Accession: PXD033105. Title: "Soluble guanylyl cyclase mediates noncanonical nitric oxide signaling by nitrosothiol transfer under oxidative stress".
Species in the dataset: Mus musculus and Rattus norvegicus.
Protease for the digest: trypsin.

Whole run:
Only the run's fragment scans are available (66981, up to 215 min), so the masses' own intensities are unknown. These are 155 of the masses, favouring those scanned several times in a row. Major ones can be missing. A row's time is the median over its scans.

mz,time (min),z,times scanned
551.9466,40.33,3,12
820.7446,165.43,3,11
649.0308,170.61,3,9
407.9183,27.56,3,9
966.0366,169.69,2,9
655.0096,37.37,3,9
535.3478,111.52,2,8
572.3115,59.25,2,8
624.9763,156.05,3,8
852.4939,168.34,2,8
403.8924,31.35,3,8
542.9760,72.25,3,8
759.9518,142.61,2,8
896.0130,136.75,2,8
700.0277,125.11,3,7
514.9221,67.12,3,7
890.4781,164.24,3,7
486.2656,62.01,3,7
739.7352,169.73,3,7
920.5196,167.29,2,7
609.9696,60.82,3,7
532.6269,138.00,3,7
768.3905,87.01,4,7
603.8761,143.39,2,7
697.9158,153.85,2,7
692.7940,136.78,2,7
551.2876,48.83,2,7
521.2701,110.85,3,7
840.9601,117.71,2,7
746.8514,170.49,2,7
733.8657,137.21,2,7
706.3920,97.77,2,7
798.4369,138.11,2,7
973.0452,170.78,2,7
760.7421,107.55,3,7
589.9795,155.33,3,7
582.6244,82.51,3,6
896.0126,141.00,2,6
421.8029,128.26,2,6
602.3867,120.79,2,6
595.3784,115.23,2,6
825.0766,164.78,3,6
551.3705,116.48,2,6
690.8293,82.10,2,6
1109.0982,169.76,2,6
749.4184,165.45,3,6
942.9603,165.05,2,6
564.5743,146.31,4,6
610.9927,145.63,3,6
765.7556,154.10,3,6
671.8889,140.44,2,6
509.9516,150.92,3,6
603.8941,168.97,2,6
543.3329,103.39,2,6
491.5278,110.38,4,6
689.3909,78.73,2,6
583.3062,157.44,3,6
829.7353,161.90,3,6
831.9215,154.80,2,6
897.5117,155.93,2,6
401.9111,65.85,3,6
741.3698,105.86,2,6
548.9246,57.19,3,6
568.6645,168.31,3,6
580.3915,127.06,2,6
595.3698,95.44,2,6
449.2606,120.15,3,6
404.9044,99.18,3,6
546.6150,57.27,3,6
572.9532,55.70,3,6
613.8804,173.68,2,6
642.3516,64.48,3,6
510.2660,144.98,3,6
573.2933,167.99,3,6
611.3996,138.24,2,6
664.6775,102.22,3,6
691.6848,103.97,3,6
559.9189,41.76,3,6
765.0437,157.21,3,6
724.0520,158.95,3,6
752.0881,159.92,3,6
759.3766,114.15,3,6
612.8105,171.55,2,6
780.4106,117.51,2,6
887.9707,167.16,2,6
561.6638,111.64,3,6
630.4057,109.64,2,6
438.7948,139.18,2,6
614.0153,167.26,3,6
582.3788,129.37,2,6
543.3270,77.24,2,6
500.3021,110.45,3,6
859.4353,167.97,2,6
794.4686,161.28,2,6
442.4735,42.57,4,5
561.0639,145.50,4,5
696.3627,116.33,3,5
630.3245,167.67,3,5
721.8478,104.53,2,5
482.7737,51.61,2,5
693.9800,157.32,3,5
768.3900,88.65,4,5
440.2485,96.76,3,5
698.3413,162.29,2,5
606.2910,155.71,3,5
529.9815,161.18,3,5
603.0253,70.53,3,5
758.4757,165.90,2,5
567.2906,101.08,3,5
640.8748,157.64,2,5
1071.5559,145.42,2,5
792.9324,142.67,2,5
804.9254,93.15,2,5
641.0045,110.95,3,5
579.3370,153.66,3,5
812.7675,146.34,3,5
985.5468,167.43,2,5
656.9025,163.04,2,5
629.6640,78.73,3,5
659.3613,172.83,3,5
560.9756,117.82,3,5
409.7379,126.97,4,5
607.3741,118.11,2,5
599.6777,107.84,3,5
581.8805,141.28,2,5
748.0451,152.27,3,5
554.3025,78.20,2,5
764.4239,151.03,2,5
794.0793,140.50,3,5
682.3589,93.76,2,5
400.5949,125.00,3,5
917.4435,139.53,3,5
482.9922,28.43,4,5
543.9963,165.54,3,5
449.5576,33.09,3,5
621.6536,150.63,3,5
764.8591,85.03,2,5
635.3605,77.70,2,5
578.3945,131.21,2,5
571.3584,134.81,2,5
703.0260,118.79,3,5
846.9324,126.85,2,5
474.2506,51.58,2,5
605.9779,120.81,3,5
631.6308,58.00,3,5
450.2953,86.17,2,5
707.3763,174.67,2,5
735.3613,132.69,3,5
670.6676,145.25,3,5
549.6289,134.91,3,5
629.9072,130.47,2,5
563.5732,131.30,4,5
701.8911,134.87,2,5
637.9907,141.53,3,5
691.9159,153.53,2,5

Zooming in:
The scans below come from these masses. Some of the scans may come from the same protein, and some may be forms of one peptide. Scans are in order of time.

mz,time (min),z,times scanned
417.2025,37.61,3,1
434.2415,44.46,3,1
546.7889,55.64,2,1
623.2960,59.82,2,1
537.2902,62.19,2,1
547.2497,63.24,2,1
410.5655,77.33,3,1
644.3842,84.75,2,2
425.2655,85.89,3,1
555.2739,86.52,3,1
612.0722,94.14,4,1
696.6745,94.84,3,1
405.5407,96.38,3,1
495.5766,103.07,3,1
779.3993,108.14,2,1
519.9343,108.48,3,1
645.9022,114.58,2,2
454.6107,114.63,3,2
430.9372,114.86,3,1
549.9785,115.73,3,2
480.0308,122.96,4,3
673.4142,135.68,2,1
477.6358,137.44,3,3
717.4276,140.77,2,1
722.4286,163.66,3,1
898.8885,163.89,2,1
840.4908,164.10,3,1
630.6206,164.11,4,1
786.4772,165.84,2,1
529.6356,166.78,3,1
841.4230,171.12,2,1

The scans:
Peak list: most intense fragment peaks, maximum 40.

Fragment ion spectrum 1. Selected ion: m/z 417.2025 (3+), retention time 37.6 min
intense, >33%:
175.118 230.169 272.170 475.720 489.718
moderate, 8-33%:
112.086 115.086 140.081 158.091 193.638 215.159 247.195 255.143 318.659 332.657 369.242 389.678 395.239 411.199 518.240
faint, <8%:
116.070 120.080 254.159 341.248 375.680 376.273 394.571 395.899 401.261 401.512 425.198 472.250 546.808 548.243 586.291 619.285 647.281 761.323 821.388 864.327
Peak identities: y1 = 175.118 | y2 = 272.170 | y4 = 472.250 | y5 = 586.291 | y7 = 864.327 | b1(2+) = 193.638 | b3(2+) = 332.657 | b4(2+) = 389.678 | b5(2+) = 425.198 | b6(2+) = 489.718 | y1-17 = 158.091 | y2-18 = 254.159 | y2-17 = 255.143 | b2-17 = 518.240 | b3-17 = 647.281 | b4-17 = 761.323 | precursor-18(3+) = 411.199 | imm R-17 = 112.086 | cleaved tag = 230.169
Suggested sequence: [+229.1629]-RC[+45.9877]ENAEPR 0.99

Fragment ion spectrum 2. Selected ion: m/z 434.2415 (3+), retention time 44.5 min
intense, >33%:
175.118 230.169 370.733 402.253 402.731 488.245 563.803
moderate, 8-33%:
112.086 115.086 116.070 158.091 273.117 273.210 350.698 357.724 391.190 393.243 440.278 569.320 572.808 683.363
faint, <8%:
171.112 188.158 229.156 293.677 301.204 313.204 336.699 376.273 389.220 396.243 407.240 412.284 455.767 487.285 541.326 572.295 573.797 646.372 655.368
Peak identities: y1 = 175.118 | y3 = 391.190 | y4 = 488.245 | b1 = 301.204 | b2(2+) = 229.156 | b3(2+) = 293.677 | b4(2+) = 350.698 | b5(2+) = 407.240 | b6(2+) = 455.767 | b8(2+) = 563.803 | y1-17 = 158.091 | y2-17 = 273.117 | b2-17 = 440.278 | b3-17 = 569.320 | b4-17 = 683.363 | a1 = 273.210 | imm R-17 = 112.086 | cleaved tag = 230.169
Suggested sequence: [+229.1629]-ARENIPTDR 0.99

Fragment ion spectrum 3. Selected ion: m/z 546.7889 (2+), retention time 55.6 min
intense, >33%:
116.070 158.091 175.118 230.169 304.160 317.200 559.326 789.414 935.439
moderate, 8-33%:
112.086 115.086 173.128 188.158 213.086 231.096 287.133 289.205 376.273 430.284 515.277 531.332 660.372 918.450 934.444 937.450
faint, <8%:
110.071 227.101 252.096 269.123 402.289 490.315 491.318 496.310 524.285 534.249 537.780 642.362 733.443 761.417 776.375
Peak identities: y1 = 175.118 | y2 = 304.160 | y4 = 534.249 | y6 = 776.375 | b1 = 317.200 | b2 = 430.284 | b3 = 559.326 | b4 = 660.372 | b5 = 789.414 | b6 = 918.450 | y1-17 = 158.091 | y2-17 = 287.133 | b4-18 = 642.362 | a1 = 289.205 | a2 = 402.289 | a3 = 531.332 | a5 = 761.417 | precursor-18(2+) = 537.780 | int(ET-18) = 213.086 | int(ET) = 231.096 | imm R-17 = 112.086 | cleaved tag = 230.169
Suggested sequence: [+229.1629]-SLETEER 0.90

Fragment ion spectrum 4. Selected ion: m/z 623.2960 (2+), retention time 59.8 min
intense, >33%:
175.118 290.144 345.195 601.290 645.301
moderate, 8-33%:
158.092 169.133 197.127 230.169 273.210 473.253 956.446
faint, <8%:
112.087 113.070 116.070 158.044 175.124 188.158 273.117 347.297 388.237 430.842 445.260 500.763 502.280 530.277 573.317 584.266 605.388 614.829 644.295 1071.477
Peak identities: y1 = 175.118 | y2 = 290.144 | y5 = 601.290 | b1 = 345.195 | b3 = 530.277 | b4 = 645.301 | b7 = 956.446 | b8 = 1071.477 | y1-17 = 158.092 | y2-17 = 273.117 | y5-17 = 584.266 | a2 = 388.237 | a3 = 502.280 | int(PV-28) = 169.133 | int(PV) = 197.127 | imm R-17 = 112.087 | cleaved tag = 230.169
Suggested sequence: [+229.1629]-DANDPVDDR 0.99

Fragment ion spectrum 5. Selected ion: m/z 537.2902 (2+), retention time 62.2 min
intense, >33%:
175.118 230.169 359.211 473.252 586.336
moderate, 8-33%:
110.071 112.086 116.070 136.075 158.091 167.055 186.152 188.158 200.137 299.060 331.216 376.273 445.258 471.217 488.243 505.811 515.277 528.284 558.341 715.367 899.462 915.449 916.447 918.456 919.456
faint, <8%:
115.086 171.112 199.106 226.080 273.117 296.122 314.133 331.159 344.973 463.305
Peak identities: y1 = 175.118 | y4 = 488.243 | y6 = 715.367 | b1 = 359.211 | b2 = 473.252 | b3 = 586.336 | b6 = 899.462 | y1-17 = 158.091 | y2-17 = 273.117 | y4-17 = 471.217 | a1 = 331.216 | a2 = 445.258 | a3 = 558.341 | precursor-18(2+) = 528.284 | int(PT-28) = 171.112 | int(PT) = 199.106 | int(PTD-18) = 296.122 | int(PTD) = 314.133 | imm R-17 = 112.086 | cleaved tag = 230.169
Suggested sequence: [+229.1629]-ENIPTDR 0.85

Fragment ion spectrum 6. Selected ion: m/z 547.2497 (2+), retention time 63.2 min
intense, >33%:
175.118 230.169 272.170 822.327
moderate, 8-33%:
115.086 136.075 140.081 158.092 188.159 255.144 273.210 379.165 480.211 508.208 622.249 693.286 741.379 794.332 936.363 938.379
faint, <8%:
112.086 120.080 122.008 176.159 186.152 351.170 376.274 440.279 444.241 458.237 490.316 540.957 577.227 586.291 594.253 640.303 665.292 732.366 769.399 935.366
Compared with scan 1, this peptide measures about 156.10 Da lighter. Shared peaks include that scan's y1, y2 and y5.
Peak identities: y1 = 175.118 | y2 = 272.170 | y5 = 586.291 | b1 = 379.165 | b2 = 508.208 | b3 = 622.249 | b4 = 693.286 | b5 = 822.327 | y1-17 = 158.092 | y2-17 = 255.144 | a1 = 351.170 | a2 = 480.211 | a3 = 594.253 | a4 = 665.292 | a5 = 794.332 | imm R-17 = 112.086 | cleaved tag = 230.169
Suggested sequence: [+229.1629]-C[+45.9877]ENAEPR 0.99

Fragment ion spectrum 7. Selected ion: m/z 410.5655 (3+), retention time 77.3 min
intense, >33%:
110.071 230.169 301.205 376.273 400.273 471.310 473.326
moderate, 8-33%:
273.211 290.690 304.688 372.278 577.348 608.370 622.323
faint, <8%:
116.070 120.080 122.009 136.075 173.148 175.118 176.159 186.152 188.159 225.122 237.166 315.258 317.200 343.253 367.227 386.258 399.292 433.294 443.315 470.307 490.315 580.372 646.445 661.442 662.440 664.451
Peak identities: y1 = 376.273 | y2 = 473.326 | y2(2+) = 237.166 | y3 = 622.323 | b1 = 301.205 | b2 = 400.273 | b3 = 471.310 | b4 = 608.370 | b4(2+) = 304.688 | a1 = 273.211 | a2 = 372.278 | a3 = 443.315 | a4 = 580.372 | imm H = 110.071 | cleaved tag = 230.169
Suggested sequence: [+229.1629]-AVAHC[+45.9877]PK[+229.1629] 0.99

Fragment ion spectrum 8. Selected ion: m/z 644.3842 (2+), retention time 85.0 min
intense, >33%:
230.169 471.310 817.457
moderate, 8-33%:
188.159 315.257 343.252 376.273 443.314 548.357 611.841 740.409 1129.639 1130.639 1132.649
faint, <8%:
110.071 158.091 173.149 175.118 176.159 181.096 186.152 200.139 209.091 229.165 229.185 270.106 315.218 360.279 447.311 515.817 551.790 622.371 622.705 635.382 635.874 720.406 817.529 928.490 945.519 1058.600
Peak identities: y1 = 376.273 | y2 = 447.311 | y3 = 548.357 | y5 = 720.406 | y6 = 817.457 | y7 = 945.519 | b1 = 343.252 | b2 = 471.310 | b5 = 740.409 | y7-17 = 928.490 | a1 = 315.257 | a2 = 443.314 | precursor-18(2+) = 635.382 | precursor-17(2+) = 635.874 | int(PGD) = 270.106 | cleaved tag = 230.169
Suggested sequence: [+229.1629]-LQPGDTAK[+229.1629] 0.99

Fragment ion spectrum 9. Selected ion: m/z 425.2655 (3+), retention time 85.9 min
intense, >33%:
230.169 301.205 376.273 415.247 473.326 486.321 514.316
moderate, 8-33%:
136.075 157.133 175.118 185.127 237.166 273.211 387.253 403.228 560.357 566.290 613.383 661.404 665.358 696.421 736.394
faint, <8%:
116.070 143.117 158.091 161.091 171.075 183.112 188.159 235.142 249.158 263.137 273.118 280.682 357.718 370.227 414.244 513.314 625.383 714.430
Peak identities: y1 = 376.273 | y2 = 473.326 | y2(2+) = 237.166 | y3 = 560.357 | y3(2+) = 280.682 | y4 = 661.404 | b1 = 301.205 | b2 = 415.247 | b3 = 514.316 | b4 = 613.383 | b5 = 714.430 | b5-18 = 696.421 | a1 = 273.211 | a2 = 387.253 | a3 = 486.321 | cleaved tag = 230.169
Suggested sequence: [+229.1629]-ANVVTSPK[+229.1629] 0.99

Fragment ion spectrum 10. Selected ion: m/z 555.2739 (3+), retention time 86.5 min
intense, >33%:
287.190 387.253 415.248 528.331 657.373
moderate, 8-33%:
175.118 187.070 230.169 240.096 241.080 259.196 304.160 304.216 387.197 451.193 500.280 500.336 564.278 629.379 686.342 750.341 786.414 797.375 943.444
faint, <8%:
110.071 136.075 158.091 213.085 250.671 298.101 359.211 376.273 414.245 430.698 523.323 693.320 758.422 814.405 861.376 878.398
Peak identities: y1 = 175.118 | y2 = 304.160 | y3 = 451.193 | y4 = 564.278 | y5 = 693.320 | y6 = 750.341 | y7 = 878.398 | b1 = 287.190 | b2 = 415.248 | b3 = 528.331 | b4 = 657.373 | b5 = 786.414 | y1-17 = 158.091 | y3-64 = 387.197 | y4-64 = 500.280 | y6-64 = 686.342 | y7-64 = 814.405 | y7-17 = 861.376 | y7-18(2+) = 430.698 | y8-64 = 943.444 | a1 = 259.196 | a2 = 387.253 | a3 = 500.336 | a4 = 629.379 | a5 = 758.422 | int(GE) = 187.070 | cleaved tag = 230.169
Suggested sequence: [+229.1629]-GQIEEQGELM[+15.9949]ER 0.99

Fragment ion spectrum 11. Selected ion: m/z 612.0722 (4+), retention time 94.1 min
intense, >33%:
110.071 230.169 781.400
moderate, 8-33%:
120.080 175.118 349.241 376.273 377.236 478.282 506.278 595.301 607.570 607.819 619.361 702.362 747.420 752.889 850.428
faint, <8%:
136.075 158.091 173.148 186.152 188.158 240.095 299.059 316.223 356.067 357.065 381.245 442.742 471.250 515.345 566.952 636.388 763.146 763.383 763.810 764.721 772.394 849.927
Peak identities: y1 = 376.273 | y3(2+) = 316.223 | y9(2+) = 702.362 | y10(2+) = 752.889 | y11(2+) = 781.400 | y12(2+) = 849.927 | y12(3+) = 566.952 | b1 = 377.236 | b2 = 506.278 | b3 = 619.361 | b4 = 747.420 | b5(2+) = 442.742 | b6(2+) = 471.250 | y2-17 = 515.345 | y11-18(2+) = 772.394 | a1 = 349.241 | a2 = 478.282 | precursor-18(4+) = 607.570 | precursor-17(4+) = 607.819 | imm H = 110.071 | imm F = 120.080 | cleaved tag = 230.169
Suggested sequence: [+229.1629]-FELQHGTEEQQEEVRK[+229.1629] 0.99

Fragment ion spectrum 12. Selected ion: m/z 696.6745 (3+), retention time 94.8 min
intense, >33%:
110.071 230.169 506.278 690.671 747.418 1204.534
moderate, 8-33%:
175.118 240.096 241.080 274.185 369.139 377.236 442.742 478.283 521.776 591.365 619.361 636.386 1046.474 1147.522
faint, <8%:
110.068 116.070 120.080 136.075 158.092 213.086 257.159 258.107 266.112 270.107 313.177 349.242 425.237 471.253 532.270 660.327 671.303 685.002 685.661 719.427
Against scan 11, the neutral mass is about 357.26 Da lighter. Shared peaks include scan 11's b1, b2, b3, b4, b5(2+) and b6(2+). Shifted by that mass, divided by the ion's charge: that scan's y12(2+) to 671.303 (y11(2+) here).
Peak identities: y1 = 175.118 | y2 = 274.185 | y4 = 532.270 | y5 = 660.327 | y8 = 1046.474 | y9 = 1147.522 | y10 = 1204.534 | y11(2+) = 671.303 | b1 = 377.236 | b2 = 506.278 | b3 = 619.361 | b4 = 747.418 | b5(2+) = 442.742 | b6(2+) = 471.253 | b7(2+) = 521.776 | y1-17 = 158.092 | y2-17 = 257.159 | a1 = 349.242 | a2 = 478.283 | a3 = 591.365 | a4 = 719.427 | precursor-18(3+) = 690.671 | int(EQ-18) = 240.096 | int(EQ) = 258.107 | imm H = 110.071 | imm F = 120.080 | cleaved tag = 230.169
Suggested sequence: [+229.1629]-FELQHGTEEQQEEVR 0.99

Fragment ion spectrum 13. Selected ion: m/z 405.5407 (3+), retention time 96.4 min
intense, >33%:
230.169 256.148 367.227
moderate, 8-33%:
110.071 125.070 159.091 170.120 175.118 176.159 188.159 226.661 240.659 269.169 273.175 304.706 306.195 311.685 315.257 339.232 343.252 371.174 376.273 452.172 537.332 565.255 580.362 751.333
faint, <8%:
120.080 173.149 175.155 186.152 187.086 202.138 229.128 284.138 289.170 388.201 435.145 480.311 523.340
Peak identities: y1 = 175.118 | y3 = 452.172 | y4 = 565.255 | y5 = 751.333 | b1 = 367.227 | y3-17 = 435.145 | a1 = 339.232 | imm H = 110.071 | imm W = 159.091 | cleaved tag = 230.169
Suggested sequence: [+229.1629]-HPWIC[+45.9877]QR 0.99

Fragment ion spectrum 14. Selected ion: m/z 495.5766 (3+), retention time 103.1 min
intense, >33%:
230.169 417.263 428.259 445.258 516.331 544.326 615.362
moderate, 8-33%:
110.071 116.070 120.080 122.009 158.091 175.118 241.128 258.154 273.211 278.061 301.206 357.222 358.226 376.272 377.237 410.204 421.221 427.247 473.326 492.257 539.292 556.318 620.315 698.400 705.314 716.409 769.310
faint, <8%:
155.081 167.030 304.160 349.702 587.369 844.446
Peak identities: y1 = 175.118 | y3 = 421.221 | y4 = 492.257 | y5 = 620.315 | y6 = 769.310 | b1 = 301.206 | b2 = 358.226 | b3 = 445.258 | b4 = 544.326 | b5 = 615.362 | b6 = 716.409 | y1-17 = 158.091 | y2-64 = 258.154 | y3-64 = 357.222 | y4-64 = 428.259 | y5-64 = 556.318 | y6-64 = 705.314 | b3-18 = 427.247 | b6-18 = 698.400 | a1 = 273.211 | a3 = 417.263 | a4 = 516.331 | a5 = 587.369 | int(C[+45.9877]Q) = 278.061 | cleaved tag = 230.169
Suggested sequence: [+229.1629]-AGSVATC[+45.9877]QAVM[+15.9949]R 0.99

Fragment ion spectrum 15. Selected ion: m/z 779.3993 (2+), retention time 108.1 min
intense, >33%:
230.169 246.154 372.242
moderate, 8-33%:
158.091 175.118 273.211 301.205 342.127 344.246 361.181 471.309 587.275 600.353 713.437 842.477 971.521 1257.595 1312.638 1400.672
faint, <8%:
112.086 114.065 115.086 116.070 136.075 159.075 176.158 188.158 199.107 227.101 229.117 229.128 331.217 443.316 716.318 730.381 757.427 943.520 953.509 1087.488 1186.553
Peak identities: y1 = 175.118 | y2 = 246.154 | y3 = 361.181 | y5 = 587.275 | y6 = 716.318 | y9 = 1087.488 | y10 = 1186.553 | y11 = 1257.595 | b1 = 301.205 | b2 = 372.242 | b3 = 471.309 | b4 = 600.353 | b5 = 713.437 | b6 = 842.477 | b7 = 971.521 | b10 = 1312.638 | y1-17 = 158.091 | y2-17 = 229.128 | b7-18 = 953.509 | a1 = 273.211 | a2 = 344.246 | a3 = 443.316 | a7 = 943.520 | int(EP-28) = 199.107 | int(EP) = 227.101 | int(VE) = 229.117 | int(PED) = 342.127 | imm R-17 = 112.086 | cleaved tag = 230.169
Suggested sequence: [+229.1629]-AAVELEEPEDAR 0.99

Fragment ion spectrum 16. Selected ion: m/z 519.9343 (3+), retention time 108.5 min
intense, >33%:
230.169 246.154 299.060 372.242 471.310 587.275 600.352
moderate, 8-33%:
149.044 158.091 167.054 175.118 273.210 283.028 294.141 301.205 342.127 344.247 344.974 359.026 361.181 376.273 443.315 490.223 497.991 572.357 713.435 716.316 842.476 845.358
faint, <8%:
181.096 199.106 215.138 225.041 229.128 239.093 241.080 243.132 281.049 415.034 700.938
Same neutral mass as scan 15, in a different charge state and at about the same time. The peaks in common include that scan's b4, b5, b6, y1, y2, y3, y5 and y6.
Peak identities: y1 = 175.118 | y2 = 246.154 | y3 = 361.181 | y3(2+) = 181.096 | y4 = 490.223 | y5 = 587.275 | y5(2+) = 294.141 | y6 = 716.316 | y7 = 845.358 | b1 = 301.205 | b2 = 372.242 | b3 = 471.310 | b4 = 600.352 | b5 = 713.435 | b6 = 842.476 | y1-17 = 158.091 | y2-17 = 229.128 | a1 = 273.210 | a2 = 344.247 | a3 = 443.315 | a4 = 572.357 | int(EL-28) = 215.138 | int(EL) = 243.132 | int(PED) = 342.127 | cleaved tag = 230.169
Suggested sequence: [+229.1629]-AAVELEEPEDAR 0.99

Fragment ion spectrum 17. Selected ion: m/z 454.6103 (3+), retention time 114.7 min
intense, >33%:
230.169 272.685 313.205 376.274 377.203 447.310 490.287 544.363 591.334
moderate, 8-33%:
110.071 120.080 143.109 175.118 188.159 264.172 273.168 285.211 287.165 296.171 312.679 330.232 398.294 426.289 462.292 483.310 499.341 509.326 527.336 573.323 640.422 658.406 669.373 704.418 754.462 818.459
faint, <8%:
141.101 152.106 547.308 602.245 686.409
Peak identities: y1 = 376.274 | y2 = 447.310 | y3 = 544.363 | y3(2+) = 272.685 | y4 = 658.406 | b1 = 377.203 | b2 = 490.287 | b3 = 591.334 | b4 = 704.418 | b5 = 818.459 | y3-17 = 527.336 | y3-17(2+) = 264.172 | y5-17 = 754.462 | b2-64 = 426.289 | b3-18 = 573.323 | b4-64 = 640.422 | b4-18 = 686.409 | a2 = 462.292 | cleaved tag = 230.169
Suggested sequence: [+229.1629]-M[+15.9949]LTINPAK[+229.1629] 0.99

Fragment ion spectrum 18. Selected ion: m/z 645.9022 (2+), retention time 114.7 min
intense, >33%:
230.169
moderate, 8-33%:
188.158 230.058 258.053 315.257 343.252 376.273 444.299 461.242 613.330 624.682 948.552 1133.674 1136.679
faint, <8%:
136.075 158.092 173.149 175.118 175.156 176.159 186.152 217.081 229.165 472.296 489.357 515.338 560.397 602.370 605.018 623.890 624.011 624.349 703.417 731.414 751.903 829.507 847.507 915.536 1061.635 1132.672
Peak identities: y1 = 376.273 | y2 = 489.357 | y3 = 560.397 | y6 = 847.507 | y7 = 948.552 | b1 = 343.252 | b2 = 444.299 | b3 = 515.338 | b4 = 602.370 | b5 = 731.414 | b7 = 915.536 | y6-18 = 829.507 | a1 = 315.257 | a5 = 703.417 | cleaved tag = 230.169
Suggested sequence: [+229.1629]-ITASEALK[+229.1629] 0.99

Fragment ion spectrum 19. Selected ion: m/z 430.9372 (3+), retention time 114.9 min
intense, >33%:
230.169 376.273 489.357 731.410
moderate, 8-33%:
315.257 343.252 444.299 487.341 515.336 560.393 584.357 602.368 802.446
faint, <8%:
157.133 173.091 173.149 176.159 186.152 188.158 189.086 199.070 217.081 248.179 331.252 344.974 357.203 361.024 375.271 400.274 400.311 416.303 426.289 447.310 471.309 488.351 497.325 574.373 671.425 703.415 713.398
The same neutral mass as scan 18, at another charge and at about the same time. The peaks in common include that scan's b1, b2, b3, b4, b5, y1, y2 and y3.
Peak identities: y1 = 376.273 | y2 = 489.357 | y3 = 560.393 | b1 = 343.252 | b2 = 444.299 | b3 = 515.336 | b4 = 602.368 | b5 = 731.410 | b6 = 802.446 | y4-18 = 671.425 | b2-18 = 426.289 | b3-18 = 497.325 | b4-18 = 584.357 | b5-18 = 713.398 | a1 = 315.257 | a2 = 416.303 | a3 = 487.341 | a4 = 574.373 | a5 = 703.415 | int(TA) = 173.091 | int(SE-28) = 189.086 | int(SE-18) = 199.070 | int(SE) = 217.081 | cleaved tag = 230.169
Suggested sequence: [+229.1629]-ITASEALK[+229.1629] 0.99

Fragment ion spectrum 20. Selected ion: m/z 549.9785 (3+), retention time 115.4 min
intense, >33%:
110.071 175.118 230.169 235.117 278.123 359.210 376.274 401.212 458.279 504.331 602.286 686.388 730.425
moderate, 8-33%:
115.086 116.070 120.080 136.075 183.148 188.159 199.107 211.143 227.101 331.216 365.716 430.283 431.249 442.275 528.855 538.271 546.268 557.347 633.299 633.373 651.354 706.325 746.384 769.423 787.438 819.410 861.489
Peak identities: y1 = 175.118 | y3 = 401.212 | y4 = 538.271 | y5 = 651.354 | y7 = 861.489 | y7(2+) = 431.249 | b1 = 359.210 | b2 = 458.279 | b3 = 557.347 | b4 = 686.388 | b5 = 787.438 | b5-18 = 769.423 | a1 = 331.216 | a2 = 430.283 | int(PL-28) = 183.148 | int(TP) = 199.107 | int(PL) = 211.143 | int(PE) = 227.101 | int(HP) = 235.117 | imm H = 110.071 | cleaved tag = 230.169
Suggested sequence: [+229.1629]-EVVETPLLHPER 0.99

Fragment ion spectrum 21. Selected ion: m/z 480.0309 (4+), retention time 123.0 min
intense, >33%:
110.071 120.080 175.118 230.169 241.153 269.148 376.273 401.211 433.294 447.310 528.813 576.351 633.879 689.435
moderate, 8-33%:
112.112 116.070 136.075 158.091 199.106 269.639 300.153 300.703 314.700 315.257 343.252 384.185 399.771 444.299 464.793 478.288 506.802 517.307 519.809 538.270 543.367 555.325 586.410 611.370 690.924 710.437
Against scan 20, the neutral mass is about 269.18 Da heavier. The peaks in common include that scan's y1, y3 and y4.
Peak identities: y1 = 175.118 | y3 = 401.211 | y4 = 538.270 | y4(2+) = 269.639 | b1 = 343.252 | b3(2+) = 314.700 | b6(2+) = 478.288 | b7(2+) = 528.813 | b9(2+) = 633.879 | y1-17 = 158.091 | y3-17 = 384.185 | b3-17 = 611.370 | b4-17 = 710.437 | b7-18(2+) = 519.809 | a1 = 315.257 | int(TP) = 199.106 | imm H = 110.071 | cleaved tag = 230.169
Suggested sequence: [+229.1629]-LREVVETPLLHPER 0.99

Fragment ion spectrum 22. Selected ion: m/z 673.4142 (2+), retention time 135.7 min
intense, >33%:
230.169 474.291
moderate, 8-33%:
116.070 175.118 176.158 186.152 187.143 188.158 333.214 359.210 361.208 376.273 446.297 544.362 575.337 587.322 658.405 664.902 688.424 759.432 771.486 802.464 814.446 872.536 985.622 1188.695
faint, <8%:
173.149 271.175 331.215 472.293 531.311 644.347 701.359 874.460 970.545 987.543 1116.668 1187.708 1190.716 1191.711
Relative to scan 17, this peptide measures about 16.00 Da lighter. Recurring here: scan 17's y1, y3 and y4. Shifted by that mass: that scan's b1 to 361.208, b2 to 474.291, b3 to 575.337, b4 to 688.424, b5 to 802.464.
Peak identities: y1 = 376.273 | y3 = 544.362 | y4 = 658.405 | y5 = 771.486 | y6 = 872.536 | y7 = 985.622 | b1 = 361.208 | b2 = 474.291 | b3 = 575.337 | b4 = 688.424 | b5 = 802.464 | b7 = 970.545 | a1 = 333.214 | a2 = 446.297 | precursor-17(2+) = 664.902 | cleaved tag = 230.169
Suggested sequence: [+229.1629]-MLTINPAK[+229.1629] 0.99

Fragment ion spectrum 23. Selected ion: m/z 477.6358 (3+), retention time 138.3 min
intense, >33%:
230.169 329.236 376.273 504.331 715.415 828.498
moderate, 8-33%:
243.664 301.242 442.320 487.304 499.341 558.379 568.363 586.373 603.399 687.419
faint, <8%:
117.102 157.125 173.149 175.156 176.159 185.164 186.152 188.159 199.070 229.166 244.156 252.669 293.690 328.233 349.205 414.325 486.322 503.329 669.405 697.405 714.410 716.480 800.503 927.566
Peak identities: y1 = 376.273 | y2 = 504.331 | y2(2+) = 252.669 | y3 = 603.399 | y4 = 716.480 | b1 = 329.236 | b2 = 442.320 | b3 = 499.341 | b4 = 586.373 | b5 = 715.415 | b6 = 828.498 | b7 = 927.566 | y2-18 = 486.322 | y2-17 = 487.304 | y2-17(2+) = 244.156 | y3-17(2+) = 293.690 | b4-18 = 568.363 | b5-18 = 697.405 | a1 = 301.242 | a2 = 414.325 | a4 = 558.379 | a5 = 687.419 | a6 = 800.503 | cleaved tag = 230.169
Suggested sequence: [+229.1629]-VIGSELVQK[+229.1629] 0.99

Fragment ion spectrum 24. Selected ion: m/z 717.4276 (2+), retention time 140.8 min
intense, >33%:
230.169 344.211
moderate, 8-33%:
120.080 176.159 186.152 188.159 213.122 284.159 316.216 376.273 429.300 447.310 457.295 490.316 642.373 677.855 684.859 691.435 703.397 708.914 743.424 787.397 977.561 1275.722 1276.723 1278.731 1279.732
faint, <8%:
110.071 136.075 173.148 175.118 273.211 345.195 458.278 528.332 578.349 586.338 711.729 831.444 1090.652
Peak identities: y1 = 376.273 | y2 = 447.310 | y3 = 578.349 | y4 = 691.435 | y7 = 977.561 | y8 = 1090.652 | b1 = 344.211 | b2 = 457.295 | b3 = 528.332 | b4 = 642.373 | b5 = 743.424 | a1 = 316.216 | a2 = 429.300 | precursor-17(2+) = 708.914 | cleaved tag = 230.169
Suggested sequence: [+229.1629]-NIANTLMAK[+229.1629] 0.99

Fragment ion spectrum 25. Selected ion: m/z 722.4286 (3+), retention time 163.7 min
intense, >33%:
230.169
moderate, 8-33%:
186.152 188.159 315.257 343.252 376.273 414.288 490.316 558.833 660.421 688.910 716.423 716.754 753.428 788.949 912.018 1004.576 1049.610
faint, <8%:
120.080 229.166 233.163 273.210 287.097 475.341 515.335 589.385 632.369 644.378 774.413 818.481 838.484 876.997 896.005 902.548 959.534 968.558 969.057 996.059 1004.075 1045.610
Peak identities: y1 = 376.273 | y2 = 490.316 | y3 = 589.385 | y4 = 660.421 | y6 = 902.548 | y7 = 1049.610 | y12(2+) = 912.018 | b1 = 343.252 | b2 = 414.288 | b3 = 515.335 | b4 = 644.378 | b6(2+) = 558.833 | b7(2+) = 632.369 | b8(2+) = 688.910 | b9(2+) = 753.428 | b10(2+) = 788.949 | b11(2+) = 838.484 | a1 = 315.257 | precursor-18(3+) = 716.423 | precursor-17(3+) = 716.754 | imm F = 120.080 | cleaved tag = 230.169
Suggested sequence: [+229.1629]-IATEK[+229.1629]DFLEAVNK[+229.1629] 0.99

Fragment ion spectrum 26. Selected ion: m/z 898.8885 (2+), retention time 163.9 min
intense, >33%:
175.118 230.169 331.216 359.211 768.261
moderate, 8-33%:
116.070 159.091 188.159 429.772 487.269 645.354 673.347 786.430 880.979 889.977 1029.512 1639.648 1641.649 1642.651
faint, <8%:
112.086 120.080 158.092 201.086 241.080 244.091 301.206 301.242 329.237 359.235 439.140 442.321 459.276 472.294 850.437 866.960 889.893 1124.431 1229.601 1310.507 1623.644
Peak identities: y1 = 175.118 | y3 = 439.140 | y6 = 768.261 | y9 = 1124.431 | y10 = 1310.507 | b1 = 359.211 | b2 = 487.269 | b3 = 673.347 | b4 = 786.430 | b6 = 1029.512 | b8 = 1229.601 | y1-17 = 158.092 | a1 = 331.216 | a2 = 459.276 | a3 = 645.354 | int(AE) = 201.086 | int(QD) = 244.091 | imm R-17 = 112.086 | imm W = 159.091 | cleaved tag = 230.169
Suggested sequence: [+229.1629]-EQWIQDAEEC[+45.9877]DR 0.99

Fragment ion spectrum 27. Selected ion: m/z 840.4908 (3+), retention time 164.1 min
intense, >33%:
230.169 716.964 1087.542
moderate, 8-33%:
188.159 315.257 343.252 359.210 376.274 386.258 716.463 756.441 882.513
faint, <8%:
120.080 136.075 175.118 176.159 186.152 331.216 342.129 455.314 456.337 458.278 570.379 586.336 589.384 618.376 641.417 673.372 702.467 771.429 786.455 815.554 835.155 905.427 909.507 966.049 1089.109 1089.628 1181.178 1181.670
Peak identities: y1 = 376.274 | y3 = 589.384 | y4 = 702.467 | y5 = 815.554 | y8(2+) = 716.964 | y11(2+) = 882.513 | y15(2+) = 1089.109 | b1 = 343.252 | b2 = 456.337 | b3 = 570.379 | b4 = 641.417 | b5 = 756.441 | b8 = 1087.542 | b10(2+) = 771.429 | b12(2+) = 909.507 | b13(2+) = 966.049 | a1 = 315.257 | int(EDP) = 342.129 | int(PK[+229.1629]) = 455.314 | int(PK[+229.1629]Y) = 618.376 | imm Y = 136.075 | cleaved tag = 230.169
Suggested sequence: [+229.1629]-IINADSEDPK[+229.1629]YIINVK[+229.1629] 0.99

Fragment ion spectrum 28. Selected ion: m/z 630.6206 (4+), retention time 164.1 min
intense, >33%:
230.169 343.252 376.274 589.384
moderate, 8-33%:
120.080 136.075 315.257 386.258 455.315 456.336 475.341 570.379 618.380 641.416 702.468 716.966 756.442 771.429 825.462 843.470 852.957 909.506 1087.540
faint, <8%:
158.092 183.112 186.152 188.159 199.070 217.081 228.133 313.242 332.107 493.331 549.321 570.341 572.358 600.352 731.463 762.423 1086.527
The same neutral mass as scan 27, at another charge and at about the same time. The peaks in common include scan 27's b5, b8, b10(2+), b12(2+), y1, y3, y4 and y8(2+).
Peak identities: y1 = 376.274 | y2 = 475.341 | y3 = 589.384 | y4 = 702.468 | y8(2+) = 716.966 | b1 = 343.252 | b2 = 456.336 | b3 = 570.379 | b4 = 641.416 | b5 = 756.442 | b6 = 843.470 | b8 = 1087.540 | b10(2+) = 771.429 | b11(2+) = 852.957 | b12(2+) = 909.506 | y3-17 = 572.358 | b6-18 = 825.462 | b10-18(2+) = 762.423 | a1 = 315.257 | int(SE-18) = 199.070 | int(SE) = 217.081 | int(IN) = 228.133 | int(DSE) = 332.107 | int(PK[+229.1629]) = 455.315 | int(DPK[+229.1629]) = 570.341 | int(PK[+229.1629]Y) = 618.380 | int(PK[+229.1629]YI) = 731.463 | imm Y = 136.075 | cleaved tag = 230.169
Suggested sequence: [+229.1629]-IINADSEDPK[+229.1629]YIINVK[+229.1629] 0.99

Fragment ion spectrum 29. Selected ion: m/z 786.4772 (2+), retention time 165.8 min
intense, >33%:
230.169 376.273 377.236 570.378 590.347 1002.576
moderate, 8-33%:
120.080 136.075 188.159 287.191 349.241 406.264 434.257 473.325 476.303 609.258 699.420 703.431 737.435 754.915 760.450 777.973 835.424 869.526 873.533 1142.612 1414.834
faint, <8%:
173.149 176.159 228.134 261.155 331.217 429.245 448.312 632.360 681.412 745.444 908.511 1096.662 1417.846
Peak identities: y1 = 376.273 | y2 = 473.325 | y3 = 570.378 | y4 = 699.420 | y6 = 869.526 | b1 = 377.236 | b2 = 476.303 | b3 = 590.347 | b4 = 703.431 | b5 = 760.450 | b6 = 873.533 | b7 = 1002.576 | y4-18 = 681.412 | a1 = 349.241 | a2 = 448.312 | int(NL) = 228.134 | imm F = 120.080 | cleaved tag = 230.169
Suggested sequence: [+229.1629]-FVNLGIEPPK[+229.1629] 0.99

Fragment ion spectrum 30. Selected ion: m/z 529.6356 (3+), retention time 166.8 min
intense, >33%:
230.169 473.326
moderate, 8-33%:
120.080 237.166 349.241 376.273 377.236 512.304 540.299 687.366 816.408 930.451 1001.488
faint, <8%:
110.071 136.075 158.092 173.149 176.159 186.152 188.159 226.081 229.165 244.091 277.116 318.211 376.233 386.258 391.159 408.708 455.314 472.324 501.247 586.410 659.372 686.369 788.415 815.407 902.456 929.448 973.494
Peak identities: y1 = 376.273 | y2 = 473.326 | y2(2+) = 237.166 | y3 = 586.410 | b1 = 377.236 | b2 = 540.299 | b3 = 687.366 | b4 = 816.408 | b5 = 930.451 | b6 = 1001.488 | y2-18 = 455.314 | a1 = 349.241 | a2 = 512.304 | a3 = 659.372 | a4 = 788.415 | a5 = 902.456 | a6 = 973.494 | int(EN-18) = 226.081 | int(EN) = 244.091 | int(FE) = 277.116 | int(FEN) = 391.159 | imm F = 120.080 | imm Y = 136.075 | cleaved tag = 230.169
Suggested sequence: [+229.1629]-FYFENALPK[+229.1629] 0.99

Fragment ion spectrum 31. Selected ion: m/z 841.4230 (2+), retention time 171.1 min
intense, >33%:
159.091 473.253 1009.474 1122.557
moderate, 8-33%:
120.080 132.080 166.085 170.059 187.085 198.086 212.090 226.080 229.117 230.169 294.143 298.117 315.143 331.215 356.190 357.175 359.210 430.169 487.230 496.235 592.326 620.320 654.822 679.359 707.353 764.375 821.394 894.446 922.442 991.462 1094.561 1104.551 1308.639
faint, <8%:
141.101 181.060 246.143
Peak identities: y2 = 246.143 | b1 = 359.210 | b2 = 473.253 | b3 = 620.320 | b4 = 707.353 | b5 = 764.375 | b6 = 821.394 | b7 = 922.442 | b8 = 1009.474 | b9 = 1122.557 | b10 = 1308.639 | y2-17 = 229.117 | y3-18 = 356.190 | y3-17 = 357.175 | b8-18 = 991.462 | b9-18 = 1104.551 | a1 = 331.215 | a3 = 592.326 | a4 = 679.359 | a7 = 894.446 | a9 = 1094.561 | int(WQ) = 315.143 | imm F = 120.080 | imm W = 159.091 | cleaved tag = 230.169
Suggested sequence: [+229.1629]-ENFSGGTSLWQNI 0.99

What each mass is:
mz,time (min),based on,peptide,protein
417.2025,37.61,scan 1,[+229.1629]-RC[+45.9877]ENAEPR,Prpf6
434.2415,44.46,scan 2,[+229.1629]-ARENIPTDR,Prpf6
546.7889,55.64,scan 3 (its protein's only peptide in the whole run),[+229.1629]-SLETEER,Ehbp1l1 (rests on one peptide)
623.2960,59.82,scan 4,[+229.1629]-DANDPVDDR,Prpf6
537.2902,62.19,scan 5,[+229.1629]-ENIPTDR,Prpf6
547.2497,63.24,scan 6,[+229.1629]-C[+45.9877]ENAEPR,Prpf6
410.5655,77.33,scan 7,[+229.1629]-AVAHC[+45.9877]PK[+229.1629],Prpf6
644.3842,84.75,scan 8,[+229.1629]-LQPGDTAK[+229.1629],Prpf6
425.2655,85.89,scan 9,[+229.1629]-ANVVTSPK[+229.1629],Camk2d
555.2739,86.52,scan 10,[+229.1629]-GQIEEQGELM[+15.9949]ER,Prpf6
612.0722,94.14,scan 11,[+229.1629]-FELQHGTEEQQEEVRK[+229.1629],Prpf6
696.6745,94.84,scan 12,[+229.1629]-FELQHGTEEQQEEVR,Prpf6
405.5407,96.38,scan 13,[+229.1629]-HPWIC[+45.9877]QR,Camk2d
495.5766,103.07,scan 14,[+229.1629]-AGSVATC[+45.9877]QAVM[+15.9949]R,Prpf6
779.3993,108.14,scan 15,[+229.1629]-AAVELEEPEDAR,Prpf6
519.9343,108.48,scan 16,[+229.1629]-AAVELEEPEDAR,Prpf6
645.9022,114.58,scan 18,[+229.1629]-ITASEALK[+229.1629],Camk2d
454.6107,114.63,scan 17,[+229.1629]-M[+15.9949]LTINPAK[+229.1629],Camk2d (or a close relative)
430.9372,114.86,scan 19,[+229.1629]-ITASEALK[+229.1629],Camk2d
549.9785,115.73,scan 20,[+229.1629]-EVVETPLLHPER,Psmc2
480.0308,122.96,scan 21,[+229.1629]-LREVVETPLLHPER,Psmc2
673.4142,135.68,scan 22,[+229.1629]-MLTINPAK[+229.1629],Camk2d (or a close relative)
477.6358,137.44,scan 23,[+229.1629]-VIGSELVQK[+229.1629],Psmc2
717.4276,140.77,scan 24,[+229.1629]-NIANTLMAK[+229.1629],Prpf6
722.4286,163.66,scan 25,[+229.1629]-IATEK[+229.1629]DFLEAVNK[+229.1629],Psmc2
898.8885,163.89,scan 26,[+229.1629]-EQWIQDAEEC[+45.9877]DR,Prpf6
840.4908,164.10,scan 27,[+229.1629]-IINADSEDPK[+229.1629]YIINVK[+229.1629],Psmc2
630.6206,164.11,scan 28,[+229.1629]-IINADSEDPK[+229.1629]YIINVK[+229.1629],Psmc2
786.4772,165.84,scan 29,[+229.1629]-FVNLGIEPPK[+229.1629],Psmc2
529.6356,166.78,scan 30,[+229.1629]-FYFENALPK[+229.1629],Camk2d
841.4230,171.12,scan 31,[+229.1629]-ENFSGGTSLWQNI,Camk2d

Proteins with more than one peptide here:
- Scans 1, 2, 4, 5, 6, 7, 8, 10, 11, 12, 14, 15, 16, 24 and 26: 14 peptides of Pre-mRNA-processing factor 6 (Prpf6, A1A5S1, Rattus norvegicus). These scans cover residues 39-47, 352-359, 409-420, 456-464, 504-527, 600-606, 716-727, 794-802 and 884-907 of its 941 residues.
- Scans 9, 13, 17, 18, 19, 22, 30 and 31: 6 peptides of Calcium/calmodulin-dependent protein kinase type II subunit delta (Camk2d, P15791, Rattus norvegicus). These scans cover residues 252-259, 261-275, 333-340, 431-439 and 521-533 of its 533 residues. 1 of the peptides could also come from a close relative.
- Scans 20, 21, 23, 25, 27, 28 and 29: 6 peptides of 26S proteasome regulatory subunit 7 (Psmc2, Q63347, Rattus norvegicus). These scans cover residues 101-116, 187-210, 240-248 and 403-415 of its 433 residues.